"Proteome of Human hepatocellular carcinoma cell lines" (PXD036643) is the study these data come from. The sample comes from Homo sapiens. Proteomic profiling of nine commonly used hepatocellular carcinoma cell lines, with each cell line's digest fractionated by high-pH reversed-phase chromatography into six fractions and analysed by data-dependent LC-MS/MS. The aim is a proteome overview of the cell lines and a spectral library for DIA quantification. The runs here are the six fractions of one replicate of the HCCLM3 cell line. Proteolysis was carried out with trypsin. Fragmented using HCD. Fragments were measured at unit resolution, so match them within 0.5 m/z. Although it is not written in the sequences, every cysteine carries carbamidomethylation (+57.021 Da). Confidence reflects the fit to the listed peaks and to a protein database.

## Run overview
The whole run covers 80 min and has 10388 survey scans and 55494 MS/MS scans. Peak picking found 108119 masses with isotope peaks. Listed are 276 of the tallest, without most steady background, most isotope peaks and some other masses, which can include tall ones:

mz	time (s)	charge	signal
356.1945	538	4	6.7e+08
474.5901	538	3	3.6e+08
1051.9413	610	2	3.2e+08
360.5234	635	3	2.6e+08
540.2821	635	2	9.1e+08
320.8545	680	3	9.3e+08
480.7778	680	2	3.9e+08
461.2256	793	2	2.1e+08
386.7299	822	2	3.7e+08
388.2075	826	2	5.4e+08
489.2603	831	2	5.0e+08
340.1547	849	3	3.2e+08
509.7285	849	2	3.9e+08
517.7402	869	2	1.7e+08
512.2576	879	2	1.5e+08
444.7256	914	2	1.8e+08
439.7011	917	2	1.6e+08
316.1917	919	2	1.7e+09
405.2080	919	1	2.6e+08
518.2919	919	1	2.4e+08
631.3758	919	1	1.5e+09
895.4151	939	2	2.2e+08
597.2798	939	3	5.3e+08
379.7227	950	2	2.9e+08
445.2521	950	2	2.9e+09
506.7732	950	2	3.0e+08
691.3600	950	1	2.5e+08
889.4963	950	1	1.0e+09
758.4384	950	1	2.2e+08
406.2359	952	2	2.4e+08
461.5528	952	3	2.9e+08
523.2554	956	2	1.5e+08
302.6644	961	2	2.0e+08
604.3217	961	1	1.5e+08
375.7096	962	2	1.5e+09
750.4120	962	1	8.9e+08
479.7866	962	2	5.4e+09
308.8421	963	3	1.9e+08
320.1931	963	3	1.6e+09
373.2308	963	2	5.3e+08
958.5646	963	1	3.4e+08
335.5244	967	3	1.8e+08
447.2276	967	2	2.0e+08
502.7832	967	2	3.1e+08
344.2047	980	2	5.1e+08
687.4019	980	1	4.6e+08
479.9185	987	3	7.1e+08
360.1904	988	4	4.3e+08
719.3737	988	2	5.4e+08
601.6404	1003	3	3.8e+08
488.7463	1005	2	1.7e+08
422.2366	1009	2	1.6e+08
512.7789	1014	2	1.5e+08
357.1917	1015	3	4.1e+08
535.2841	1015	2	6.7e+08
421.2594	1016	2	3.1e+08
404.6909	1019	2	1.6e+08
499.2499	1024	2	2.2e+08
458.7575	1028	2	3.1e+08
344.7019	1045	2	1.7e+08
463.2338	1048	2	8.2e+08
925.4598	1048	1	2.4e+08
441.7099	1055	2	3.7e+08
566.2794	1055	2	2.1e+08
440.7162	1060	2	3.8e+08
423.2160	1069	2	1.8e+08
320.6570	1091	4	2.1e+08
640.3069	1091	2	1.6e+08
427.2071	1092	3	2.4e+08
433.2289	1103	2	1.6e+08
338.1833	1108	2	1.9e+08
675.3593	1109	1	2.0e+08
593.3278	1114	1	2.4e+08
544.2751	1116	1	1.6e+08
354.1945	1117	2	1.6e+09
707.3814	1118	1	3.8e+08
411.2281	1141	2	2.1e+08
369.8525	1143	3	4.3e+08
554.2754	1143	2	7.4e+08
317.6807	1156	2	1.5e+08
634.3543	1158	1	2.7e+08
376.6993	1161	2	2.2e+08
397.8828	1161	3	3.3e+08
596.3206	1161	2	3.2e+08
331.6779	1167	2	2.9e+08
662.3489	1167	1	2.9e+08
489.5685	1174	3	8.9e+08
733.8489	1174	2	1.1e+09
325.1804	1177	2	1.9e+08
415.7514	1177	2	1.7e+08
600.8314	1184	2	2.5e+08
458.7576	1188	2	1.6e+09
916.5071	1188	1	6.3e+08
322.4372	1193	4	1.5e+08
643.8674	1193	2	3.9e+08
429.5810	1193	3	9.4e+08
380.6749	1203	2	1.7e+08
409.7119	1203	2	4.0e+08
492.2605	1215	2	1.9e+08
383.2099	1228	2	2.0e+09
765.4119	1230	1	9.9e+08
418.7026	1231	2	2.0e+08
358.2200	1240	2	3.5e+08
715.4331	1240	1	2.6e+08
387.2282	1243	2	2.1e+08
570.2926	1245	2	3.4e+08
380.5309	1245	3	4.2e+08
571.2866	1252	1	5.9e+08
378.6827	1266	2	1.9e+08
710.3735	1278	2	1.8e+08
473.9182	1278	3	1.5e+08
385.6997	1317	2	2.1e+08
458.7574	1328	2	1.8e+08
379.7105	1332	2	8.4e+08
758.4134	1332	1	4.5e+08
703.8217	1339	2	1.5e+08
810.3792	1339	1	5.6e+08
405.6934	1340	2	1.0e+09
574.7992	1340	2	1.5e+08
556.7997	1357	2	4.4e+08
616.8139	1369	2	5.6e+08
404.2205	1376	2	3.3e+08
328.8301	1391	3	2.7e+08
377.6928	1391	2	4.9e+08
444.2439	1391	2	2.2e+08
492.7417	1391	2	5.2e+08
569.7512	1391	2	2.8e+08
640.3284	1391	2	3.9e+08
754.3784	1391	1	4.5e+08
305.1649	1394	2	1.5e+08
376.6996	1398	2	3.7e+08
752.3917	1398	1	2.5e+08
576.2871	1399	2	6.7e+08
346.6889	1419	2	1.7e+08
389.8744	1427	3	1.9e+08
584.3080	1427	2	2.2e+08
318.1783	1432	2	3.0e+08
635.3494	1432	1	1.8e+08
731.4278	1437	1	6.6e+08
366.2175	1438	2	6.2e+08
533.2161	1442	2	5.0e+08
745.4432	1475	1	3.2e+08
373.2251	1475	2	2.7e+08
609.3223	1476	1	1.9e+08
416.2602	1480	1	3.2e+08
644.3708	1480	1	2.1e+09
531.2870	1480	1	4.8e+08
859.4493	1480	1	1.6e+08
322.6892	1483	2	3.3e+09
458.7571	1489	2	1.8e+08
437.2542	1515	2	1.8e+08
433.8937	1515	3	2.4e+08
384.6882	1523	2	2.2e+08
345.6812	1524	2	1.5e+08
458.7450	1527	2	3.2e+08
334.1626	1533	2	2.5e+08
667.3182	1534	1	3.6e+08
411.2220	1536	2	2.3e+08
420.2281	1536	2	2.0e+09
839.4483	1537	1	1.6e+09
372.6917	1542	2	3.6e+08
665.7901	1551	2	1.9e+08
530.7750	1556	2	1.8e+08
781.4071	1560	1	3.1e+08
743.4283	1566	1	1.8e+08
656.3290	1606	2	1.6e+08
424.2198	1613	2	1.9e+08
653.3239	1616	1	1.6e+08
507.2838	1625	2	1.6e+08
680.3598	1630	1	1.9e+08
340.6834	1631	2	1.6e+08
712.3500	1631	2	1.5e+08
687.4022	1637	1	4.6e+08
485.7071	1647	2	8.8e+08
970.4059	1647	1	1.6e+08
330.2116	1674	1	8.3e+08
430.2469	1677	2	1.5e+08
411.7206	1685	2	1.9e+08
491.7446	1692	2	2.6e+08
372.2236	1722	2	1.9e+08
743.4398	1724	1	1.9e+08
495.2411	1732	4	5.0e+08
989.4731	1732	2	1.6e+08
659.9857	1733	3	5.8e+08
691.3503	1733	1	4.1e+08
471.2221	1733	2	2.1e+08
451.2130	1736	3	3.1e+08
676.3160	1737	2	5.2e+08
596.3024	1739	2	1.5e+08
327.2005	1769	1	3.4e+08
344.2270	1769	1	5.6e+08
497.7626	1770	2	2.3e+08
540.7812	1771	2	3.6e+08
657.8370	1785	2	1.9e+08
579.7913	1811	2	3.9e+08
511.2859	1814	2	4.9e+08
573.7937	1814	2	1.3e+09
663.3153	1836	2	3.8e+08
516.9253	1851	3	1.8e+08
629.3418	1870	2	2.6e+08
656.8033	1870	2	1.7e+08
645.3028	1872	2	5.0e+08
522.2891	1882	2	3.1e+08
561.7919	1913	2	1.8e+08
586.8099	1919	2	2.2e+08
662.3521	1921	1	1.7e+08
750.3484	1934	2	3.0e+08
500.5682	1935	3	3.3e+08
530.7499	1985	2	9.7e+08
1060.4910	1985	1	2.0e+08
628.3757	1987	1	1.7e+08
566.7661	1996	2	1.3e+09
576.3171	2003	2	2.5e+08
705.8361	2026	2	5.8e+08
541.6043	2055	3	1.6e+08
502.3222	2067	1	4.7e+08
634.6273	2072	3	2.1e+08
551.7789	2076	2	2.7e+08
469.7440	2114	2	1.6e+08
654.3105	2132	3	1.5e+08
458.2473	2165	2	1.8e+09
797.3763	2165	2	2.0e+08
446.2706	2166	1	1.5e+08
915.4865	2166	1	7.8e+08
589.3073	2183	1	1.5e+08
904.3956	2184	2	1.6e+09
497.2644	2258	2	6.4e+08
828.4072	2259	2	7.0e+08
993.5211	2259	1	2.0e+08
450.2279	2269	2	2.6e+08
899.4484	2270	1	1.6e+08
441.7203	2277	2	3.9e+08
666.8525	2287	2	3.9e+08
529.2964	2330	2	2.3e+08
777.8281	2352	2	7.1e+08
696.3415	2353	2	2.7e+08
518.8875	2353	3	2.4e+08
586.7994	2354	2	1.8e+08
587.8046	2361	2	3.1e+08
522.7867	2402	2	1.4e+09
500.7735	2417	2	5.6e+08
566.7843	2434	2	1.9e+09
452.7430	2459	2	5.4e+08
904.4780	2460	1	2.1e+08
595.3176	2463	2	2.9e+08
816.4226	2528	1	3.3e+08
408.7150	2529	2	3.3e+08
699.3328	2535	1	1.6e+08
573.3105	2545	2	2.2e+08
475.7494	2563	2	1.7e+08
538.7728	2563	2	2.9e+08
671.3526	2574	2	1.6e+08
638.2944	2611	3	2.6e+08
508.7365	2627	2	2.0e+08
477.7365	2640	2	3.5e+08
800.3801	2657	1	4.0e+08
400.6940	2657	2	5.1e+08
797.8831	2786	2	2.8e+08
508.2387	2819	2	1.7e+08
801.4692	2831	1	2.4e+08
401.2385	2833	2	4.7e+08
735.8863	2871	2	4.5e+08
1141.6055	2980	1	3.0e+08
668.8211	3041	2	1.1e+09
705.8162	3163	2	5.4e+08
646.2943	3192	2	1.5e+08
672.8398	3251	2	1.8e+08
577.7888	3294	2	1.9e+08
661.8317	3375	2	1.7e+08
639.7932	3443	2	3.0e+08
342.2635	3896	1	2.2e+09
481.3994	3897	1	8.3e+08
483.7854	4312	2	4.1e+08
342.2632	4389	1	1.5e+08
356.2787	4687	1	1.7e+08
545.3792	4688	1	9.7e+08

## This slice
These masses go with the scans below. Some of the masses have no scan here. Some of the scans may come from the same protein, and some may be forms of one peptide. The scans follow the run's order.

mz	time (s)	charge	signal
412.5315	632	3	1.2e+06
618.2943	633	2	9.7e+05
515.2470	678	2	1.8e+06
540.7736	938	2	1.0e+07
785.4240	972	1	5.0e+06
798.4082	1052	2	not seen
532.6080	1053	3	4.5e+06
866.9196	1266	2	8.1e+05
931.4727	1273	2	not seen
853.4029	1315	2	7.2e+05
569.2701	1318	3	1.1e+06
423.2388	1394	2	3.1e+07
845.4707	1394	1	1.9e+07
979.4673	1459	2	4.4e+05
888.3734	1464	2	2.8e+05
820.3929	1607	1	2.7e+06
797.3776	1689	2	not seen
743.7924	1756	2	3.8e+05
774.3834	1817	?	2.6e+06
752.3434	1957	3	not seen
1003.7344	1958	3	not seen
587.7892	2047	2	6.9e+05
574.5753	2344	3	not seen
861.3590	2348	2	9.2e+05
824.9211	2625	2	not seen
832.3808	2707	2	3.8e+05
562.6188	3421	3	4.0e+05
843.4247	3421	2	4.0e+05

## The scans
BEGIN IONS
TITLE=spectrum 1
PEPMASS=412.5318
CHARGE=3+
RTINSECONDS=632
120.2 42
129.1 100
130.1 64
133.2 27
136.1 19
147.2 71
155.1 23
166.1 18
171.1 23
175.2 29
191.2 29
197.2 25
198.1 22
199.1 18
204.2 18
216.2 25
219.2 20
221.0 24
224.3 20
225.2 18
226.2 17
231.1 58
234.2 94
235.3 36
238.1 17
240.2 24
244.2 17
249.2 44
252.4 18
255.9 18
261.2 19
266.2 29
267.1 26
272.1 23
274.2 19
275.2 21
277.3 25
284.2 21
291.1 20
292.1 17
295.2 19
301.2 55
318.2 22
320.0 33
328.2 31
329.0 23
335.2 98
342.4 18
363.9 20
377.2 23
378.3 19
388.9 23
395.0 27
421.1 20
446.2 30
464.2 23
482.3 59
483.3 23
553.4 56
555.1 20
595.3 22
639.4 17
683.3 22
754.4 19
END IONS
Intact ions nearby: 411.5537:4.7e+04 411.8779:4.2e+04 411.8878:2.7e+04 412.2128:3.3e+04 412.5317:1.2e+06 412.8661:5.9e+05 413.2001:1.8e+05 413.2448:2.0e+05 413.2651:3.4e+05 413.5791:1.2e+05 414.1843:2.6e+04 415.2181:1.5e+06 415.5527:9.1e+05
Likeliest peptide: KHECGAAFTSK, confident, 99%
Source protein: Cullin-4B (CUL4B, Q13620) (or a close relative)
Fragment ions: 129.1 (y1-18) | 335.2 (y3) | 234.2 (y2) | 147.2 (y1) | 482.3 (y4) | 553.4 (y5) | 301.2 (b8^3+) | 120.2 (imm F) | 266.2 (b2) | 216.2 (y2-18) | 277.3 (y5^2+) | 483.3 (y4 isotope) | 377.2 (b3-18) | 464.2 (y4-18) | 683.3 (b6) | 421.1 (y8^2+) | 754.4 (b7) | 342.4 (b6^2+) | 238.1 (a2)

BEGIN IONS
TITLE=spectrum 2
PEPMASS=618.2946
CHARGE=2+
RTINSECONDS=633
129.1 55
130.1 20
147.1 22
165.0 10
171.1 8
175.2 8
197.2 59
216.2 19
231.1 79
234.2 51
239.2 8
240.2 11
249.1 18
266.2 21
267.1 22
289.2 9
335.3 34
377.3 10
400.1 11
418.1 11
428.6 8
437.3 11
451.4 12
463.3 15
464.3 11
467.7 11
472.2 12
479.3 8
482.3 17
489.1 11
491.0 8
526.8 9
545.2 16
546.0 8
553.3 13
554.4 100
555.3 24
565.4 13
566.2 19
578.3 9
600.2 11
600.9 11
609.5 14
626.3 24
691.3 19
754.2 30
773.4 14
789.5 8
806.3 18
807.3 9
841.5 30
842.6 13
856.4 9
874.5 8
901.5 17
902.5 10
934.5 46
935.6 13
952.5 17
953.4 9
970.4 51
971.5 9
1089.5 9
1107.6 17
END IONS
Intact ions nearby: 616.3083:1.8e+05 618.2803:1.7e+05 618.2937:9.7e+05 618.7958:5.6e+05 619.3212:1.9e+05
Same neutral mass as scan 1, at another charge and at about the same time. Shared peaks include scan 1's b2, y1, y2, y3, y4 and y5.
Likeliest peptide: KHECGAAFTSK, confident, 99%
Source protein: Cullin-4B (CUL4B, Q13620) (or a close relative)
Fragment ions: 554.4 (y10^2+) | 129.1 (y1-18) | 970.4 (y9) | 234.2 (y2) | 335.3 (y3) | 841.5 (y8) | 147.1 (y1) | 266.2 (b2) | 216.2 (y2-18) | 249.1 (b2-17) | 482.3 (y4) | 1107.6 (y10) | 901.5 (b8) | 952.5 (y9-18) | 609.5 (precursor-18^2+) | 842.6 (y8 isotope) | 553.3 (y5) | 377.3 (b3-18) | 902.5 (b8 isotope) | 971.5 (y9 isotope) | 953.4 (y9-18 isotope) | 1089.5 (b10)

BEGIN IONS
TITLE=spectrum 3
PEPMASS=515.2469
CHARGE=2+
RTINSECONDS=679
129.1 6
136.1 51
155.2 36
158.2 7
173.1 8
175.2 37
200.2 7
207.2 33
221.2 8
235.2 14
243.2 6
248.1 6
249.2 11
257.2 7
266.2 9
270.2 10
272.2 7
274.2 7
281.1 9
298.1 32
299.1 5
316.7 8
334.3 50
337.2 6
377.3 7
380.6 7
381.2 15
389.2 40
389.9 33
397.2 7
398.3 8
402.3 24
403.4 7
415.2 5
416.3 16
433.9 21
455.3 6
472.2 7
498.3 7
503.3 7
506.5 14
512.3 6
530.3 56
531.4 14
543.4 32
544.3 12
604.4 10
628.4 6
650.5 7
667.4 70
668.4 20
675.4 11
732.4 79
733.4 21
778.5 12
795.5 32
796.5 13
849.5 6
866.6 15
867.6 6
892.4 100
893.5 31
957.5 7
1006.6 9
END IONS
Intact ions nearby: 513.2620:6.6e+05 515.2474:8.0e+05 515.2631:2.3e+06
Likeliest peptide: HCGATSAGLR, confident, 99%
Source protein: Histone-lysine N-methyltransferase 2C (KMT2C, Q8NEZ4)
Fragment ions: 892.4 (y9) | 732.4 (y8) | 175.2 (y1) | 298.1 (b2) | 893.5 (y9 isotope) | 733.4 (y8 isotope) | 416.3 (y4) | 506.5 (precursor-18^2+) | 675.4 (y7) | 270.2 (y2-18 or a2) | 604.4 (y6) | 281.1 (b2-17) | 398.3 (y4-18 or a4) | 503.3 (y5) | 158.2 (y1-17) | 337.2 (b3-18) | 243.2 (y5-18^2+)

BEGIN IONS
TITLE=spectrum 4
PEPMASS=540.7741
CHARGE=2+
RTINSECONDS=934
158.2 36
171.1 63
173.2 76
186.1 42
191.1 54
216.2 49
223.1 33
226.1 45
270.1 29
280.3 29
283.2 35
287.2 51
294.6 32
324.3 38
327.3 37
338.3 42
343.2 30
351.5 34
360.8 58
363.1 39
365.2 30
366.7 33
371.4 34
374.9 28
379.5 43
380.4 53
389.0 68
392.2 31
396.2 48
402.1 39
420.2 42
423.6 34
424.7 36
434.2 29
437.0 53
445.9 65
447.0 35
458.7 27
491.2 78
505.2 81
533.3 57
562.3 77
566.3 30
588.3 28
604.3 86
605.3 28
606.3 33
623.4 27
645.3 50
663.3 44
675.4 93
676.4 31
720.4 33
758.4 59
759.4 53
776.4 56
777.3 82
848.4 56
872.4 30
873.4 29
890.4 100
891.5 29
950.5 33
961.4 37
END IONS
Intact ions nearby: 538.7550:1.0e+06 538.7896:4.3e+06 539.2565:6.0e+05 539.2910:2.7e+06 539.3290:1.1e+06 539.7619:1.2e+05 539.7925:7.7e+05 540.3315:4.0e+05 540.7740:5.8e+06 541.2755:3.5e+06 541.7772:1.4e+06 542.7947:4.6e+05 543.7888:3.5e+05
Likeliest peptide: IGPQHAATNAT, confident, 99%
Source protein: Ras-related protein Rab-2A (RAB2A, P61019)
Fragment ions: 890.4 (b9) | 675.4 (b7) | 604.3 (b6) | 171.1 (b2) | 533.3 (b5) | 776.4 (b8) | 191.1 (y2) | 396.2 (b4) | 961.4 (b10) | 676.4 (b7 isotope) | 343.2 (y7^2+) | 891.5 (b9 isotope) | 605.3 (b6 isotope)

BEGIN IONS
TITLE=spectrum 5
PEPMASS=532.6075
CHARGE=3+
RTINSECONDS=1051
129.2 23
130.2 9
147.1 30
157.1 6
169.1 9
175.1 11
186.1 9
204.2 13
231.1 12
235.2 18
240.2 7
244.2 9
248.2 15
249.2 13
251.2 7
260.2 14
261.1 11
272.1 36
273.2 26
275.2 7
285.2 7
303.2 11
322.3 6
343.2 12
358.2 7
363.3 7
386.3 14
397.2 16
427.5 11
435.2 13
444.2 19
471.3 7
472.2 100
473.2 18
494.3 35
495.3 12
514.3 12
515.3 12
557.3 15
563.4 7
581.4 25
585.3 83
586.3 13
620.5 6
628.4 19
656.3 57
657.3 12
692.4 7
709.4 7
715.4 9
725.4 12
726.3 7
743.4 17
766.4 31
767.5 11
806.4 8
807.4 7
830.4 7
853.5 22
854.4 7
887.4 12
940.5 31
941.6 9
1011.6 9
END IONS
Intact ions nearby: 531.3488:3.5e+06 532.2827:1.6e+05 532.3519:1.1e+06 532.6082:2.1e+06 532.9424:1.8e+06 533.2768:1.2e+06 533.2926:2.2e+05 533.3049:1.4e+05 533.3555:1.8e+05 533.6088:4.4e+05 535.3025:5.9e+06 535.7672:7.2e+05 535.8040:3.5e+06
Likeliest peptide: RGEEIASSGQSPHIK, confident, 99%
Source protein: Peroxiredoxin-like 2C (PRXL2C, Q7RTV5)
Fragment ions: 472.2 (b4) | 585.3 (b5) | 656.3 (b6) | 494.3 (y4) | 940.5 (y9) | 766.4 (y7) | 147.1 (y1) | 581.4 (y5) | 853.5 (y8) | 628.4 (a6) | 444.2 (b9^2+ or a4) | 473.2 (b4 isotope) | 743.4 (b7) | 397.2 (y3) | 557.3 (a5) | 260.2 (y2) | 435.2 (b9-18^2+) | 586.3 (b5 isotope) | 657.3 (b6 isotope) | 887.4 (b9) | 725.4 (b14^2+ or b7-18) | 343.2 (b3) | 495.3 (y4 isotope) | 427.5 (y8^2+) | 767.5 (y7 isotope) | 1011.6 (y10) | 941.6 (y9 isotope) | 186.1 (a2) | 854.4 (y8 isotope) | 363.3 (b7-18^2+) | 830.4 (b8) | 285.2 (y8^3+) | 709.4 (y6)

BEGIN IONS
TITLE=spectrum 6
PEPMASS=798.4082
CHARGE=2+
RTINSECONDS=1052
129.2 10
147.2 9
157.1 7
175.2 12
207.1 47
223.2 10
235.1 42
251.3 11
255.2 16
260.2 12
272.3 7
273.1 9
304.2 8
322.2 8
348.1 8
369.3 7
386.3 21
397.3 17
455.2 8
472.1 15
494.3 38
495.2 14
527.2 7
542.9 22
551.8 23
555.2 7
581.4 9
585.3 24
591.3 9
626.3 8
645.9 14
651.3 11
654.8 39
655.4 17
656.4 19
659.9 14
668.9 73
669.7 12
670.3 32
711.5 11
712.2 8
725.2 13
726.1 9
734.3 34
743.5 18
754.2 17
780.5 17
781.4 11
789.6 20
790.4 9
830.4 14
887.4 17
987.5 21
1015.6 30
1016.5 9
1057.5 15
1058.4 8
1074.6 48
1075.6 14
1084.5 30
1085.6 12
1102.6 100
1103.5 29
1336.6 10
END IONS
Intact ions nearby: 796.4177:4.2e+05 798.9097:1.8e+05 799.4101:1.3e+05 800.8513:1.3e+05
Same neutral mass as scan 5, in a different charge state and at about the same time. The peaks in common include scan 5's b7, b8, b9, y1, y2, y3, y4 and y5.
Likeliest peptide: RGEEIASSGQSPHIK, confident, 99%
Source protein: Peroxiredoxin-like 2C (PRXL2C, Q7RTV5)
Fragment ions: 1102.6 (b11) | 668.9 (b13^2+) | 494.3 (y4) | 1084.5 (b11-18) | 1015.6 (b10) | 1103.5 (b11 isotope) | 585.3 (b5) | 551.8 (b11^2+) | 987.5 (a10) | 789.6 (precursor-18^2+) | 656.4 (b6) | 743.5 (b7) | 397.3 (y3) | 887.4 (b9) | 472.1 (b4) | 830.4 (b8) | 495.2 (y4 isotope) | 260.2 (y2) | 711.5 (y14-18^2+) | 129.2 (a1 or y1-18) | 1336.6 (b13) | 1016.5 (b10 isotope) | 147.2 (y1) | 581.4 (y5) | 455.2 (b4-17)

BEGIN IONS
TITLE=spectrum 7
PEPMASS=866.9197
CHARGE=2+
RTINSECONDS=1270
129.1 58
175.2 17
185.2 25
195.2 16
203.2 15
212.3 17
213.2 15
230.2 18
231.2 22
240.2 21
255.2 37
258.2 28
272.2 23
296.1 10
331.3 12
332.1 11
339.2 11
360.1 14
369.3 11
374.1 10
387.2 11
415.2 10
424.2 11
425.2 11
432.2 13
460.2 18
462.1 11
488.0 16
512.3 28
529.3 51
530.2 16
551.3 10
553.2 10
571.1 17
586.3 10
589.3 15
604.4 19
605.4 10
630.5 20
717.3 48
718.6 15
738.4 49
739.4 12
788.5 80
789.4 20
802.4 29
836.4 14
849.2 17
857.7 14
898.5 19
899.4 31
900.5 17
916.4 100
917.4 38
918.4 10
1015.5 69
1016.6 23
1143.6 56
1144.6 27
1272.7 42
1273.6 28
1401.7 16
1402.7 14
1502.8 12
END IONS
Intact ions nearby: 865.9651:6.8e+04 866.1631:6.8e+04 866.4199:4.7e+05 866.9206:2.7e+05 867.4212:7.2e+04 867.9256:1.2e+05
Likeliest peptide: KTTEEQVQASTPCPR as its M+1 isotope, fairly confident, 90% or TETQNALKEEEERR, doubtful, 5%
More than one peptide fits the precursor and some of the fragments.
Source protein: Ribosome biogenesis protein BOP1 (BOP1, Q14137)
Fragment ions (first sequence): 916.4 (y8) | 788.5 (y7) | 1015.5 (y9) | 1143.6 (y10) | 529.3 (y4) | 717.3 (y6 or b6) | 1272.7 (y11) | 917.4 (y8 isotope) | 255.2 (y2-17) | 899.4 (y8-17) | 802.4 (y14^2+) | 1273.6 (y11 isotope) | 512.3 (y4-17) | 1144.6 (y10 isotope) | 1016.6 (y9 isotope) | 272.2 (y2) | 789.4 (y7 isotope) | 630.5 (y5) | 898.5 (y8-18) | 230.2 (b2) | 460.2 (b4) | 175.2 (y1) | 212.3 (b2-18) | 900.5 (y8-17 isotope) | 530.2 (y4 isotope) | 1401.7 (y12) | 589.3 (b5) | 1402.7 (y12 isotope) | 857.7 (precursor-18^2+) | 432.2 (y3) | 1502.8 (y13) | 331.3 (b3) | 415.2 (y3-17)

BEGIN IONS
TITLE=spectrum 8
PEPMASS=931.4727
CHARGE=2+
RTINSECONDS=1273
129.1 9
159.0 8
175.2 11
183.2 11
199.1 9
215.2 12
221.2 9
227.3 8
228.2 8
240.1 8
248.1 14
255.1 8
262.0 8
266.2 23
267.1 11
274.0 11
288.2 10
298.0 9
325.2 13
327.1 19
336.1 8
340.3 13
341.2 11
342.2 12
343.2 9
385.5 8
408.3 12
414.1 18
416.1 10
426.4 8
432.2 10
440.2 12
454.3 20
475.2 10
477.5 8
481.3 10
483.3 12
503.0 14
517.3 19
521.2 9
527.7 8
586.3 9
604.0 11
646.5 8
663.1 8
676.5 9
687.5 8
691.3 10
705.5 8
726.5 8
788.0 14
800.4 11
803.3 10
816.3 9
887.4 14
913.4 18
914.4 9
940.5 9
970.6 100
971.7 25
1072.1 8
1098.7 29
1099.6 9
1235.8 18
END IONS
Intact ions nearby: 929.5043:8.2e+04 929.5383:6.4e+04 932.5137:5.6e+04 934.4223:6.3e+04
Likeliest peptide: SEAPLEHKPQVEASSPR, confident, 99%
Source protein: Serine/threonine-protein kinase Nek9 (NEK9, Q8TD19)
Fragment ions: 970.6 (y9) | 1098.7 (y10) | 971.7 (y9 isotope) | 517.3 (y5) | 1235.8 (y11) | 788.0 (y14^2+) | 342.2 (y3-17) | 175.2 (y1) | 288.2 (b3) | 199.1 (b2-18) | 255.1 (y2-17) | 646.5 (y6)

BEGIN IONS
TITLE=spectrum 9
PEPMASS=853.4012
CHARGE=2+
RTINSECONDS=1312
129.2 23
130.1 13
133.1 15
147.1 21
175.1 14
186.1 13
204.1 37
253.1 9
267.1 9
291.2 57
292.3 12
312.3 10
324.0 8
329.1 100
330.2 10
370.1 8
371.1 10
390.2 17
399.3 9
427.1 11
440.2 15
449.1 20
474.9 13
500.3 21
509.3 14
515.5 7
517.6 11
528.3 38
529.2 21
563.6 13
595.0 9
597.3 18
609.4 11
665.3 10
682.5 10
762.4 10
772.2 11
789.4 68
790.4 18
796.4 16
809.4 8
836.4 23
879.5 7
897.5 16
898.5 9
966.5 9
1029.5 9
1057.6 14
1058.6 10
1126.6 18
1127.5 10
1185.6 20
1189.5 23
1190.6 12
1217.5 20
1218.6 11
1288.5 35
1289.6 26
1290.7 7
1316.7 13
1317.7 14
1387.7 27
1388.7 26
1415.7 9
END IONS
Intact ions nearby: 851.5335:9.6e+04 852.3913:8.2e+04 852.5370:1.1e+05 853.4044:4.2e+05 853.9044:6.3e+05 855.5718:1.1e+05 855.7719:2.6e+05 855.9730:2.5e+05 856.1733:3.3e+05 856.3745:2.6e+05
Likeliest peptide: LREEPGGGTCCVVSGK, confident, 99%
Source protein: Membrane-associated guanylate kinase, WW and PDZ domain-containing protein 3 (MAGI3, Q5TCQ9)
Fragment ions: 291.2 (y3) | 528.3 (b4) | 204.1 (y2) | 1387.7 (a13) | 500.3 (a4) | 147.1 (y1) | 1217.5 (b11) | 597.3 (a5) | 390.2 (y4) | 897.5 (b9) | 796.4 (b8) | 1057.6 (b10) | 1316.7 (b12) | 186.1 (y2-18) | 1218.6 (b11 isotope) | 609.4 (b11^2+) | 665.3 (b6-17) | 1058.6 (b10 isotope) | 253.1 (b2-17) | 1415.7 (b13) | 1029.5 (a10) | 399.3 (b3) | 898.5 (b9 isotope) | 809.4 (y7) | 879.5 (b9-18)

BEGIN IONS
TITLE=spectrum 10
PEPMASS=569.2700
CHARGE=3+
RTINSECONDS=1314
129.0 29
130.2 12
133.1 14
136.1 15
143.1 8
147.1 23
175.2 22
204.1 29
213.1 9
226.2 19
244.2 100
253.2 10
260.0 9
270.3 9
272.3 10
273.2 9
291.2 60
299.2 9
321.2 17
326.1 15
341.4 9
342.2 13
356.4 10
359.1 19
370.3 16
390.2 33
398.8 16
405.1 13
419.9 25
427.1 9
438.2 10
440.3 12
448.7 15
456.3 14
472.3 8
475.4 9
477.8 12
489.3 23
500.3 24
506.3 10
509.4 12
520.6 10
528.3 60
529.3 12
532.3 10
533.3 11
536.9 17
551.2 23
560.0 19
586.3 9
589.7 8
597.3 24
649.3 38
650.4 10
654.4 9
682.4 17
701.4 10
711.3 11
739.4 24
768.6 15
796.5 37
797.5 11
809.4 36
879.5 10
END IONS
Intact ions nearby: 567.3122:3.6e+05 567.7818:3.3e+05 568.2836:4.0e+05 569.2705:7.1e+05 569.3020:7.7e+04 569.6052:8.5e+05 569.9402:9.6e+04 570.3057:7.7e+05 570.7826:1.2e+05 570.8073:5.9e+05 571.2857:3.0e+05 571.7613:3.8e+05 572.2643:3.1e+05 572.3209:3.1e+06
The same neutral mass as scan 9, at another charge and at about the same time. Recurring here: that scan's b4, b8, y1, y2, y3, y4 and y7.
Likeliest peptide: LREEPGGGTCCVVSGK, confident, 99%
Source protein: Membrane-associated guanylate kinase, WW and PDZ domain-containing protein 3 (MAGI3, Q5TCQ9)
Fragment ions: 528.3 (b4) | 291.2 (y3) | 649.3 (y6) | 796.5 (b8) | 809.4 (y7) | 390.2 (y4) | 204.1 (y2) | 500.3 (a4) | 739.4 (b7) | 147.1 (y1) | 489.3 (y5) | 682.4 (b6) | 370.3 (b7^2+) | 398.8 (b8^2+) | 797.5 (b8 isotope) | 650.4 (y6 isotope) | 253.2 (b2-17) | 879.5 (b9-18) | 654.4 (y13^2+ or a6) | 472.3 (y5-17)

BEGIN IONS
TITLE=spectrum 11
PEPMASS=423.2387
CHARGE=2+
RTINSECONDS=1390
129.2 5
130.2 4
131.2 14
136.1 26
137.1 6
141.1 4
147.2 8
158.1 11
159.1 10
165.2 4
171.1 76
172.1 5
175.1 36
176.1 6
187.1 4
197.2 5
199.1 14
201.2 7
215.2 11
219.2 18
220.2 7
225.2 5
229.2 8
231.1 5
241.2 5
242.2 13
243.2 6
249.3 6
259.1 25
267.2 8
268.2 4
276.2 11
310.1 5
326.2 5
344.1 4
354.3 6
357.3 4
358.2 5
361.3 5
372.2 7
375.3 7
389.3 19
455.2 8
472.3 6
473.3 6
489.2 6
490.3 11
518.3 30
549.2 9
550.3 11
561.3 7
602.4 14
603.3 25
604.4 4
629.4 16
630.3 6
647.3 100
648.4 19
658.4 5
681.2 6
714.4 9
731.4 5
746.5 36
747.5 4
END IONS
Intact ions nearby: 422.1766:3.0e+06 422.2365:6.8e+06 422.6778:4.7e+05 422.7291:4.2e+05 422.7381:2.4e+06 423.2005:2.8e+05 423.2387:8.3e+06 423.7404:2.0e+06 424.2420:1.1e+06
Likeliest peptide: VVEELTR, confident, 98%
Source protein: DNA damage-binding protein 1 (DDB1, Q16531) (or a close relative)
Fragment ions: 647.3 (y5) | 171.1 (a2) | 746.5 (y6) | 175.1 (y1) | 518.3 (y4) | 389.3 (y3) | 648.4 (y5 isotope) | 629.4 (y5-18) | 199.1 (b2) | 276.2 (y2) | 158.1 (y1-17) | 372.2 (y3-17) | 310.1 (b3-18) | 747.5 (y6 isotope)

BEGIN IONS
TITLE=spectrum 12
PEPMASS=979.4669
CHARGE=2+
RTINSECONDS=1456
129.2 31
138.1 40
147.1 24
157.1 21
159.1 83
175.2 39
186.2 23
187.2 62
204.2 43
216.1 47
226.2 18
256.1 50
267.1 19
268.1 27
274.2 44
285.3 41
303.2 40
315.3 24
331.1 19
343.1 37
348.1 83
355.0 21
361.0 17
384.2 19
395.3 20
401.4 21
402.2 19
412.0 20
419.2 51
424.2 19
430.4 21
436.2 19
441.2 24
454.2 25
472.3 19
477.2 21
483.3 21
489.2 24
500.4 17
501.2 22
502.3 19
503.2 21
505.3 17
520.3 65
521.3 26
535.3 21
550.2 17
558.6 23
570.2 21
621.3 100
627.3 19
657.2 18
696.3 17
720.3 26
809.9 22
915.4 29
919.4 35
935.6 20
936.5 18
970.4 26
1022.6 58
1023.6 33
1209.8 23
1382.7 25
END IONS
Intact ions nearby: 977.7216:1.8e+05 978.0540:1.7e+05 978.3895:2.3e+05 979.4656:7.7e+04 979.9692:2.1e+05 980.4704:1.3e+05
Likeliest peptide: SVSSQSSSSVSSQVTTAGSGK, confident, 99%
Source protein: CDKN2A-interacting protein (CDKN2AIP, Q9NXV6)
Fragment ions: 621.3 (y7) | 348.1 (y4) | 159.1 (a2) | 520.3 (y6) | 187.2 (b2) | 1022.6 (y11) | 419.2 (y5) | 256.1 (b3-18) | 274.2 (b3) | 204.2 (y2) | 343.1 (b4-18) | 919.4 (b10-17) | 129.2 (y1-18) | 720.3 (y8) | 521.3 (y6 isotope) | 970.4 (precursor-18^2+) | 1382.7 (y15) | 489.2 (b5) | 147.1 (y1) | 186.2 (y2-18) | 935.6 (y10) | 472.3 (b5-17) | 331.1 (y4-17) | 361.0 (b4)

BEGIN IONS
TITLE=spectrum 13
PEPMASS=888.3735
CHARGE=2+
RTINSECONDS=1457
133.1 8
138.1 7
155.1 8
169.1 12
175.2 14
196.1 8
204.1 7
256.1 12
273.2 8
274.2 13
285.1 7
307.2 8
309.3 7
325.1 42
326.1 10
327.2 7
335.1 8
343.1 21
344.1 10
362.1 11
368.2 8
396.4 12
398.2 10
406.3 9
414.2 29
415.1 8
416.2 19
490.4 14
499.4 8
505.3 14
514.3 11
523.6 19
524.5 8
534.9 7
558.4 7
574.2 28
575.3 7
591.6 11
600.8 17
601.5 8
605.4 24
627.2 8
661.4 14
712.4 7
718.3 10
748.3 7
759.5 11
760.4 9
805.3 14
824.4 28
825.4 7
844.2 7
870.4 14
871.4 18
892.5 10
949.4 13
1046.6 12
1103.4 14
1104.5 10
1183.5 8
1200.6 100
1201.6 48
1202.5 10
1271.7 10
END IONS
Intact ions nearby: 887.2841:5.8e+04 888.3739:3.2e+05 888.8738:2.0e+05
Likeliest peptide: (ac)-SGSCAAPGPGSGSSPAACR, confident, 99%
Source protein: DENN domain-containing protein 5B (DENND5B, Q6ZUT9)
Fragment ions: 1200.6 (y13) | 1201.6 (y13 isotope) | 574.2 (y5) | 416.2 (b4-18) | 600.8 (y13^2+) | 1103.4 (y12) | 661.4 (y6) | 505.3 (b5) | 805.3 (y8) | 175.2 (y1) | 274.2 (b3) | 949.4 (y10) | 256.1 (b3-18) | 1046.6 (y11) | 169.1 (b2-18) | 892.5 (y9) | 1104.5 (y12 isotope) | 1271.7 (y14) | 406.3 (y3) | 335.1 (y2) | 1183.5 (y13-17) | 558.4 (b6-18) | 712.4 (b8-18) | 748.3 (y7) | 575.3 (y5 isotope)

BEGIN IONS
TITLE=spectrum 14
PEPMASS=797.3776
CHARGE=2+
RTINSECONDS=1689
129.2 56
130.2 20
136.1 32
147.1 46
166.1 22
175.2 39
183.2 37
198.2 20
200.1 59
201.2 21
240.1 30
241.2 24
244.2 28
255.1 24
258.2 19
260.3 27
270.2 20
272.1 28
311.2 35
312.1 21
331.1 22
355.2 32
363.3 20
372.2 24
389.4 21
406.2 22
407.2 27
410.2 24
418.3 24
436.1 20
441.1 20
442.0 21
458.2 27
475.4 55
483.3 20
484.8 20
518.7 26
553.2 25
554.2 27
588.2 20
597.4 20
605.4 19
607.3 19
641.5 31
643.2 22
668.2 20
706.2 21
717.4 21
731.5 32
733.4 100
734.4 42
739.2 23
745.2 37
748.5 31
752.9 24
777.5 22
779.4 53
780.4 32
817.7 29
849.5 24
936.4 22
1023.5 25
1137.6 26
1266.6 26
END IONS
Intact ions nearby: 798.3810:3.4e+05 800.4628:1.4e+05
Likeliest peptide: AQQENSSTCIGSAIK, confident, 99%
Source protein: CDKN2A-interacting protein (CDKN2AIP, Q9NXV6)
Fragment ions: 200.1 (b2) | 129.2 (y1-18) | 475.4 (y5) | 147.1 (y1) | 745.2 (b7) | 183.2 (b2-17) | 311.2 (b3-17) | 748.5 (y7) | 260.3 (y2) | 554.2 (b5-17) | 1137.6 (y11) | 1266.6 (y12) | 1023.5 (y10) | 553.2 (b5-18) | 418.3 (y4) | 849.5 (y8) | 936.4 (y9) | 331.1 (y3) | 717.4 (a7)

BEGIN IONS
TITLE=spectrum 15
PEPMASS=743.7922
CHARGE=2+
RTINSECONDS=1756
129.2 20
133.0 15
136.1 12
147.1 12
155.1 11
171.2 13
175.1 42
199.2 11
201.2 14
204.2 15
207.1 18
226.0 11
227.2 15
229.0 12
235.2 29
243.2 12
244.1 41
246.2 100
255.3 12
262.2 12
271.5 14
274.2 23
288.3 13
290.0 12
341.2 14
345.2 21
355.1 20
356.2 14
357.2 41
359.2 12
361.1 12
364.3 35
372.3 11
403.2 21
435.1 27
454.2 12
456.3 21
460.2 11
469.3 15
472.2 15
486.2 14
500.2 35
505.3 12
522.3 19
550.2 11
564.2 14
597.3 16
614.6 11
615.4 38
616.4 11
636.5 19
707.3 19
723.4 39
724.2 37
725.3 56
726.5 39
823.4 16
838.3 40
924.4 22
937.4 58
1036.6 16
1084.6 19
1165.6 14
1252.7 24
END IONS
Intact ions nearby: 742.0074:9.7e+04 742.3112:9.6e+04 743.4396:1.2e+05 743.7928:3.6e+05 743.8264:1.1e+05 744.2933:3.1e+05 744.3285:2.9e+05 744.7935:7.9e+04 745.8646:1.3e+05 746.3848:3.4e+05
Likeliest peptide: CLECTVCEACGK, confident, 99%
Source protein: Histone-lysine N-methyltransferase 2C (KMT2C, Q8NEZ4)
Fragment ions: 246.2 (a2) | 364.3 (y3) | 435.1 (y4) | 274.2 (b2) | 924.4 (y8) | 403.2 (b3) | 1084.6 (y9) | 707.3 (y6-17) | 823.4 (y7) | 204.2 (y2) | 133.0 (a1) | 564.2 (y5) | 147.1 (y1)

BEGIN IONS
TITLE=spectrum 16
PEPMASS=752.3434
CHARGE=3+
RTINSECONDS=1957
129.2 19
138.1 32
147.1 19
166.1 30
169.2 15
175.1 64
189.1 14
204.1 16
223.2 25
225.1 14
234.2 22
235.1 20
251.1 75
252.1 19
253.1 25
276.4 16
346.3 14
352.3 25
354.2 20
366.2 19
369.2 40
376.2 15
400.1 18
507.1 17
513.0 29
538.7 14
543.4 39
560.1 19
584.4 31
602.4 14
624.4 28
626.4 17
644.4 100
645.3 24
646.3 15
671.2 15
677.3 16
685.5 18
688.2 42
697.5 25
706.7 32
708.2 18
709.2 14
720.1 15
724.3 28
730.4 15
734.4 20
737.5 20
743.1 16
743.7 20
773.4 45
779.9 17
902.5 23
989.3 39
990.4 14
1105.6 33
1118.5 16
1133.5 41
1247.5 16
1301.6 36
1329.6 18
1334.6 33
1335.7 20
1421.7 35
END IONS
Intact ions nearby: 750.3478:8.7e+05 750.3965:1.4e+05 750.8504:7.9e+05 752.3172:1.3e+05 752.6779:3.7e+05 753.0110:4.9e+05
Likeliest peptide: LHDFLAHSSEESEETSSPPR, confident, 99%
Source protein: Transcriptional regulator ATRX (ATRX, P46100)
Fragment ions: 644.4 (y6) | 251.1 (b2) | 175.1 (y1) | 773.4 (y7) | 369.2 (y3) | 989.3 (y9) | 543.4 (y5) | 1421.7 (y13) | 1334.6 (y12) | 624.4 (y11^2+) | 352.3 (y3-17) | 697.5 (b6) | 223.2 (a2) | 645.3 (y6 isotope) | 902.5 (y8) | 1335.7 (y12 isotope) | 366.2 (b3) | 560.1 (y10^2+) | 779.9 (y14^2+) | 626.4 (b5) | 1118.5 (y10) | 677.3 (b12^2+) | 1247.5 (y11) | 990.4 (y9 isotope)

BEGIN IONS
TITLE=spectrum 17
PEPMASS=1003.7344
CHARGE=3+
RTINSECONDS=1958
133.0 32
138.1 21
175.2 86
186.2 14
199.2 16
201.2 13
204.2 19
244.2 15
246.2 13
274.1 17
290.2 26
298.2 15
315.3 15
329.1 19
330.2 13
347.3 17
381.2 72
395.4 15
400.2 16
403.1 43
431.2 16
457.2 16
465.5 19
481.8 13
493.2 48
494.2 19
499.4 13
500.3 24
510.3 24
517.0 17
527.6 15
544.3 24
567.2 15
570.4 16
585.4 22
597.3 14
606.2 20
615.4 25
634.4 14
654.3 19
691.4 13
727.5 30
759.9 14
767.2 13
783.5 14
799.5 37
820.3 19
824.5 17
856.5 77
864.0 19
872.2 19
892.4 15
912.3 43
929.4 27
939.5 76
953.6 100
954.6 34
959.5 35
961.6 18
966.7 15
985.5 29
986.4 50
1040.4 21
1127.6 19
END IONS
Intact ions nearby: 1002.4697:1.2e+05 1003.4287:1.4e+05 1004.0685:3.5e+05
Likeliest peptide: HCDSINSDFGSESGGCGDSSPGPSASQGPR, confident, 99%
Source protein: Serine/threonine-protein kinase Nek9 (NEK9, Q8TD19)
Fragment ions: 953.6 (y10) | 175.2 (y1) | 856.5 (y9) | 912.3 (b8-17) | 799.5 (y8) | 954.6 (y10 isotope) | 727.5 (b6) | 985.5 (b19^2+) | 929.4 (b8) | 615.4 (y6) | 500.3 (b4) | 544.3 (y5) | 1040.4 (y11) | 465.5 (b8^2+) | 329.1 (y3) | 1127.6 (y12) | 457.2 (y4) | 567.2 (b10^2+) | 298.2 (b2) | 597.3 (y6-18)

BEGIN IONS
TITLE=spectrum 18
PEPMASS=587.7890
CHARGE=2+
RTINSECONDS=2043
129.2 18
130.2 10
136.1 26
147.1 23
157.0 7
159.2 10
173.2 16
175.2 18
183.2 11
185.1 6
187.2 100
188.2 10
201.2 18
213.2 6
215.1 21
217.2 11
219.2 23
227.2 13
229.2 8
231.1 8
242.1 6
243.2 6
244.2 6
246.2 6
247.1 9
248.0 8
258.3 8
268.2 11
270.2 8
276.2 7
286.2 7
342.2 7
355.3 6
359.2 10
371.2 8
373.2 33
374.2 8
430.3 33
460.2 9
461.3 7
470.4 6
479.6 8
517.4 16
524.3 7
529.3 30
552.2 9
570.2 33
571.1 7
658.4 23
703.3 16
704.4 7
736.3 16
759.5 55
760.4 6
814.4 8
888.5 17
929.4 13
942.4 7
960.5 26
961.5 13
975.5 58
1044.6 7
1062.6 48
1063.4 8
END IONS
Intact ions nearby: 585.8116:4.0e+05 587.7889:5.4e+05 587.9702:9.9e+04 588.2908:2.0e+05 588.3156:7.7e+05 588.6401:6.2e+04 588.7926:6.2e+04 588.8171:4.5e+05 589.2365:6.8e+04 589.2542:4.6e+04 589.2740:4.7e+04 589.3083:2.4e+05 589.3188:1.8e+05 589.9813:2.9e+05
Likeliest peptide: TIEQWGSPEK, confident, 99%
Source protein: E3 ubiquitin-protein ligase NEDD4-like (NEDD4L, Q96PU5)
Fragment ions: 187.2 (a2) | 373.2 (y3) | 960.5 (y8) | 147.1 (y1) | 658.4 (b5) | 215.1 (b2) | 703.3 (y6) | 517.4 (y5) | 961.5 (y8 isotope) | 159.2 (imm W) | 460.2 (y4) | 814.4 (y7-17) | 374.2 (y3 isotope) | 704.4 (y6 isotope) | 276.2 (y2) | 942.4 (y8-18) | 355.3 (y3-18)

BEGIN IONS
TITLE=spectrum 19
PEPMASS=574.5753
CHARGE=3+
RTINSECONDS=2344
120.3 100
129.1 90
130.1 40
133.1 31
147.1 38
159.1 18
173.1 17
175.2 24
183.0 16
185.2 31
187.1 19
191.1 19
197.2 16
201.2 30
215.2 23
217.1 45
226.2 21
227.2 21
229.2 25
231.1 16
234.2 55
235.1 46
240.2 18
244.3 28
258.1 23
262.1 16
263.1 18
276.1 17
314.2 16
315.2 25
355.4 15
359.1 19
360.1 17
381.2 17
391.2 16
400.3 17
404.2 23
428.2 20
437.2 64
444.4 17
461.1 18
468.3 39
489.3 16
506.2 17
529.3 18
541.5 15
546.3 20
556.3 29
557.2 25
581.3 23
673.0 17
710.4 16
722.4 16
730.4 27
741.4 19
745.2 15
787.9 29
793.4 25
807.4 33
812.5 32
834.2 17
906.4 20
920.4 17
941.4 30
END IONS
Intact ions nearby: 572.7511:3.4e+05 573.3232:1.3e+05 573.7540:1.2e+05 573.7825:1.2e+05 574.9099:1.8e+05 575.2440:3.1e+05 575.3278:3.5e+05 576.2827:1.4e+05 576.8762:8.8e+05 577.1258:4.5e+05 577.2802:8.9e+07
Likeliest peptide: FDDCDKEACLSFSK, confident, 99%
Source protein: Divergent protein kinase domain 2A (DIPK2A, Q8NDZ4)
Fragment ions: 120.3 (imm F) | 129.1 (y1-18) | 234.2 (y2) | 217.1 (y2-17) | 468.3 (y4) | 147.1 (y1) | 812.5 (y7) | 941.4 (y8) | 787.9 (y13^2+) | 730.4 (y12^2+) | 581.3 (y5) | 191.1 (y3^2+) | 741.4 (y6) | 263.1 (b2) | 381.2 (y3) | 673.0 (y11^2+) | 391.2 (b6^2+)

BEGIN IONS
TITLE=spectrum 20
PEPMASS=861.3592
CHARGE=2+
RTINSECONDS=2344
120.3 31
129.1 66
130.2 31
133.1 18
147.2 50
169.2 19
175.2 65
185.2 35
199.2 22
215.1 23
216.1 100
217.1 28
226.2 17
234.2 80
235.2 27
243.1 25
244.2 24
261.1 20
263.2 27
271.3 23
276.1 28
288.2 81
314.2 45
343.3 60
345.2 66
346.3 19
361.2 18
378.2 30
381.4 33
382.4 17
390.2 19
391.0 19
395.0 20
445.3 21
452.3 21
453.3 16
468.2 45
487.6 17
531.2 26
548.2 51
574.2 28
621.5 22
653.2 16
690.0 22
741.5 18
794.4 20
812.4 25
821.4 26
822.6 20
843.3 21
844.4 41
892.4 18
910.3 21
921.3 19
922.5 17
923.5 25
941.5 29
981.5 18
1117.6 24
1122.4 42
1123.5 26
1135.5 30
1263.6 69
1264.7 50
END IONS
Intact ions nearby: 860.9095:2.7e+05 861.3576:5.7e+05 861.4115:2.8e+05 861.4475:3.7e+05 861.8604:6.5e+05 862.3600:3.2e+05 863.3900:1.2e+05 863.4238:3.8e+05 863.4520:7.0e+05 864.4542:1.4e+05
The same neutral mass as scan 19, in a different charge state and at about the same time. Shared peaks include that scan's b2, y1, y2, y3, y4, y6, y7 and y8.
Likeliest peptide: FDDCDKEACLSFSK, confident, 99%
Source protein: Divergent protein kinase domain 2A (DIPK2A, Q8NDZ4)
Fragment ions: 234.2 (y2) | 129.1 (y1-18) | 147.2 (y1) | 468.2 (y4) | 381.4 (y3) | 378.2 (b3) | 941.5 (y8) | 263.2 (b2) | 923.5 (y8-18) | 812.4 (y7) | 910.3 (b7) | 794.4 (y7-18) | 741.5 (y6) | 981.5 (b8) | 361.2 (b3-17) | 892.4 (b7-18) | 653.2 (b5)

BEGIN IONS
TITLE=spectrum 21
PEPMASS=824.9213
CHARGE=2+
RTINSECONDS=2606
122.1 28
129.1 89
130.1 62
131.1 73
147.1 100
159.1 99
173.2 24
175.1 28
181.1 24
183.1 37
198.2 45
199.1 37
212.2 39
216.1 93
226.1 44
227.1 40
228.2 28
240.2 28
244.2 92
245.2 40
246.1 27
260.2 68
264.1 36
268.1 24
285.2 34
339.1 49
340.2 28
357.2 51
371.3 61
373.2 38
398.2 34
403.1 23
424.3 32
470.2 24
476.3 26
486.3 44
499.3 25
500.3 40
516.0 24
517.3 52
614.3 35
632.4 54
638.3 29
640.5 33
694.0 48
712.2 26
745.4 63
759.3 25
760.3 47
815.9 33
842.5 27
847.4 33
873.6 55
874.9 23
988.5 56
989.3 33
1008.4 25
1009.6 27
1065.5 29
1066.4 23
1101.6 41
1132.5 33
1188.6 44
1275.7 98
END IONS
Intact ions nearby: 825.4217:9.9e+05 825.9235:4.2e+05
Likeliest peptide: SASQSSLDKLDQELK, confident, 99%
Source protein: C-Jun-amino-terminal kinase-interacting protein 4 (SPAG9, O60271)
Fragment ions: 147.1 (y1) | 159.1 (b2) | 1275.7 (y11) | 129.1 (y1-18) | 131.1 (a2) | 260.2 (y2) | 745.4 (y6) | 988.5 (y8) | 873.6 (y7) | 632.4 (y5) | 517.3 (y4) | 357.2 (b4-17) | 1188.6 (y10) | 1101.6 (y9) | 989.3 (y8 isotope) | 815.9 (precursor-18^2+) | 1132.5 (b11) | 638.3 (y11^2+) | 246.1 (b3) | 499.3 (y4-18) | 759.3 (b8-17)

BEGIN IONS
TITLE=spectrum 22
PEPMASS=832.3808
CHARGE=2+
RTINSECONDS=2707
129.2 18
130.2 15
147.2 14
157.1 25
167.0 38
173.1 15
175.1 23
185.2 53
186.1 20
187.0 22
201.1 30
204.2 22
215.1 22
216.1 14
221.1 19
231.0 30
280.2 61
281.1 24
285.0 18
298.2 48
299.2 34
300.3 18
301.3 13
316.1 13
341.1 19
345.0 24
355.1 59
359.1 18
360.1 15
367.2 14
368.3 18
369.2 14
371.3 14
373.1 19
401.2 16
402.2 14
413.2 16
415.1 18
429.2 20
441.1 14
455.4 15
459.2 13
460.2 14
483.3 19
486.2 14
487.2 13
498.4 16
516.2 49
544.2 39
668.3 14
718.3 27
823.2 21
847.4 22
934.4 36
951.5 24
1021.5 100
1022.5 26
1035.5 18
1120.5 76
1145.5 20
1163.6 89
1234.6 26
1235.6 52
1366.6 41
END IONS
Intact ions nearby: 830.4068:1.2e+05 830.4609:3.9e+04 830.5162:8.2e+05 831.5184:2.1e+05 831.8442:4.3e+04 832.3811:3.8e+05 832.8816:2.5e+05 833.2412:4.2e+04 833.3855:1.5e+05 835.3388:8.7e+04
Likeliest peptide: PSLMDVSSESDNNIR, confident, 99%
Source protein: E3 ubiquitin-protein ligase NEDD4-like (NEDD4L, Q96PU5)
Fragment ions: 1021.5 (y9) | 1120.5 (y10) | 280.2 (b3-18) | 185.2 (b2) | 1235.6 (y11) | 516.2 (y4) | 298.2 (b3) | 1366.6 (y12) | 544.2 (b5) | 167.0 (b2-18) | 934.4 (y8) | 718.3 (y6) | 1234.6 (a12) | 1022.5 (y9 isotope) | 157.1 (a2 or y1-18) | 175.1 (y1) | 847.4 (y7) | 429.2 (b4) | 401.2 (a4) | 498.4 (y4-18) | 402.2 (y3)

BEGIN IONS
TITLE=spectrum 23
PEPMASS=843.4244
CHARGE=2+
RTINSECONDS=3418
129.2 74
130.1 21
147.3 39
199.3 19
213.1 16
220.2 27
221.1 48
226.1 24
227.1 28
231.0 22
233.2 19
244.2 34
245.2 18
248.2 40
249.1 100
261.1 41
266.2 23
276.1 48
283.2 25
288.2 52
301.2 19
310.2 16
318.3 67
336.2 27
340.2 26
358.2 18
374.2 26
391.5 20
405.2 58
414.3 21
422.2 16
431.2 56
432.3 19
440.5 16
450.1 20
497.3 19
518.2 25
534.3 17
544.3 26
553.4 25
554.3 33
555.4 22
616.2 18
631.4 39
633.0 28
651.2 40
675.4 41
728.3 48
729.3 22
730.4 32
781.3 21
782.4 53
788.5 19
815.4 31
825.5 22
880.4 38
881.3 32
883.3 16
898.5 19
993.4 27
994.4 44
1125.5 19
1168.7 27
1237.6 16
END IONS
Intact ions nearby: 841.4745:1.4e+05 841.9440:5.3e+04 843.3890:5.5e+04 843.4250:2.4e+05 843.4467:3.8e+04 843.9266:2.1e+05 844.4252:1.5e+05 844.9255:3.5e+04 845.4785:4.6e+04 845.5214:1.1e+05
Likeliest peptide: QHSNSNMVIMLIGNK, confident, 99%
Source protein: Ras-related protein Rab-2A (RAB2A, P61019)
Fragment ions: 249.1 (b2-17) | 129.2 (y1-18) | 318.3 (y3) | 431.2 (y4) | 261.1 (y2) | 675.4 (y6) | 651.2 (b6-17) | 248.2 (b2-18) | 147.3 (y1) | 880.4 (b8-18) | 554.3 (b5) | 993.4 (b9-18) | 336.2 (b3-17) | 544.3 (y5) | 266.2 (b2) | 414.3 (y4-17) | 781.3 (b7-18) | 1125.5 (b10-17) | 301.2 (y3-17) | 788.5 (y7) | 432.3 (y4 isotope) | 898.5 (b8) | 1237.6 (b11-18)

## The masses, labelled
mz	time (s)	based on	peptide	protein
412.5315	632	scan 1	KHECGAAFTSK	CUL4B (or a close relative)
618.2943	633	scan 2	KHECGAAFTSK	CUL4B (or a close relative)
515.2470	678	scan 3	HCGATSAGLR	KMT2C
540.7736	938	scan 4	IGPQHAATNAT	RAB2A
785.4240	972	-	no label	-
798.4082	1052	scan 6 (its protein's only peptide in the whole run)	RGEEIASSGQSPHIK	PRXL2C (rests on one peptide)
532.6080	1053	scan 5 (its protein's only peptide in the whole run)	RGEEIASSGQSPHIK	PRXL2C (rests on one peptide)
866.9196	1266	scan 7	KTTEEQVQASTPCPR as its M+1 isotope	BOP1
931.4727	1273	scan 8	SEAPLEHKPQVEASSPR	NEK9
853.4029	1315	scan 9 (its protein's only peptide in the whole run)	LREEPGGGTCCVVSGK	MAGI3 (rests on one peptide)
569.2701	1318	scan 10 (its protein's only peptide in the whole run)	LREEPGGGTCCVVSGK	MAGI3 (rests on one peptide)
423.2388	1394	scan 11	VVEELTR	DDB1 (or a close relative)
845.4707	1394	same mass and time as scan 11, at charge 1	VVEELTR	DDB1 (or a close relative)
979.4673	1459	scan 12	SVSSQSSSSVSSQVTTAGSGK	CDKN2AIP
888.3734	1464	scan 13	(ac)-SGSCAAPGPGSGSSPAACR	DENND5B
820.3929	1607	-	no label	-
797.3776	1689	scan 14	AQQENSSTCIGSAIK	CDKN2AIP
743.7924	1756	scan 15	CLECTVCEACGK	KMT2C
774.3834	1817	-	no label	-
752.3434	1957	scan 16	LHDFLAHSSEESEETSSPPR	ATRX
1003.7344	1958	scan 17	HCDSINSDFGSESGGCGDSSPGPSASQGPR	NEK9
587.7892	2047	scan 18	TIEQWGSPEK	NEDD4L
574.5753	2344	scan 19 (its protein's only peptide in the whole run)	FDDCDKEACLSFSK	DIPK2A (rests on one peptide)
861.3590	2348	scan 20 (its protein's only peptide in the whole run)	FDDCDKEACLSFSK	DIPK2A (rests on one peptide)
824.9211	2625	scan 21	SASQSSLDKLDQELK	SPAG9
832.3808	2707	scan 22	PSLMDVSSESDNNIR	NEDD4L
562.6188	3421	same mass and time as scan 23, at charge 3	QHSNSNMVIMLIGNK	RAB2A
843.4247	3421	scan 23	QHSNSNMVIMLIGNK	RAB2A

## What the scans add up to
- Scans 3 and 15: 2 peptides of Histone-lysine N-methyltransferase 2C (KMT2C, Q8NEZ4). These scans cover residues 1004-1015 and 1059-1068 of its 4911 residues.
- Scans 4 and 23: 2 peptides of Ras-related protein Rab-2A (RAB2A, P61019). These scans cover residues 106-120 and 187-197 of its 212 residues.
- Scans 8 and 17: 2 peptides of Serine/threonine-protein kinase Nek9 (NEK9, Q8TD19). These scans cover residues 10-39 and 855-871 of its 979 residues.
- Scans 12 and 14: 2 peptides of CDKN2A-interacting protein (CDKN2AIP, Q9NXV6). These scans cover residues 170-184 and 209-229 of its 580 residues.
- Scans 18 and 22: 2 peptides of E3 ubiquitin-protein ligase NEDD4-like (NEDD4L, Q96PU5). These scans cover residues 224-238 and 926-935 of its 975 residues.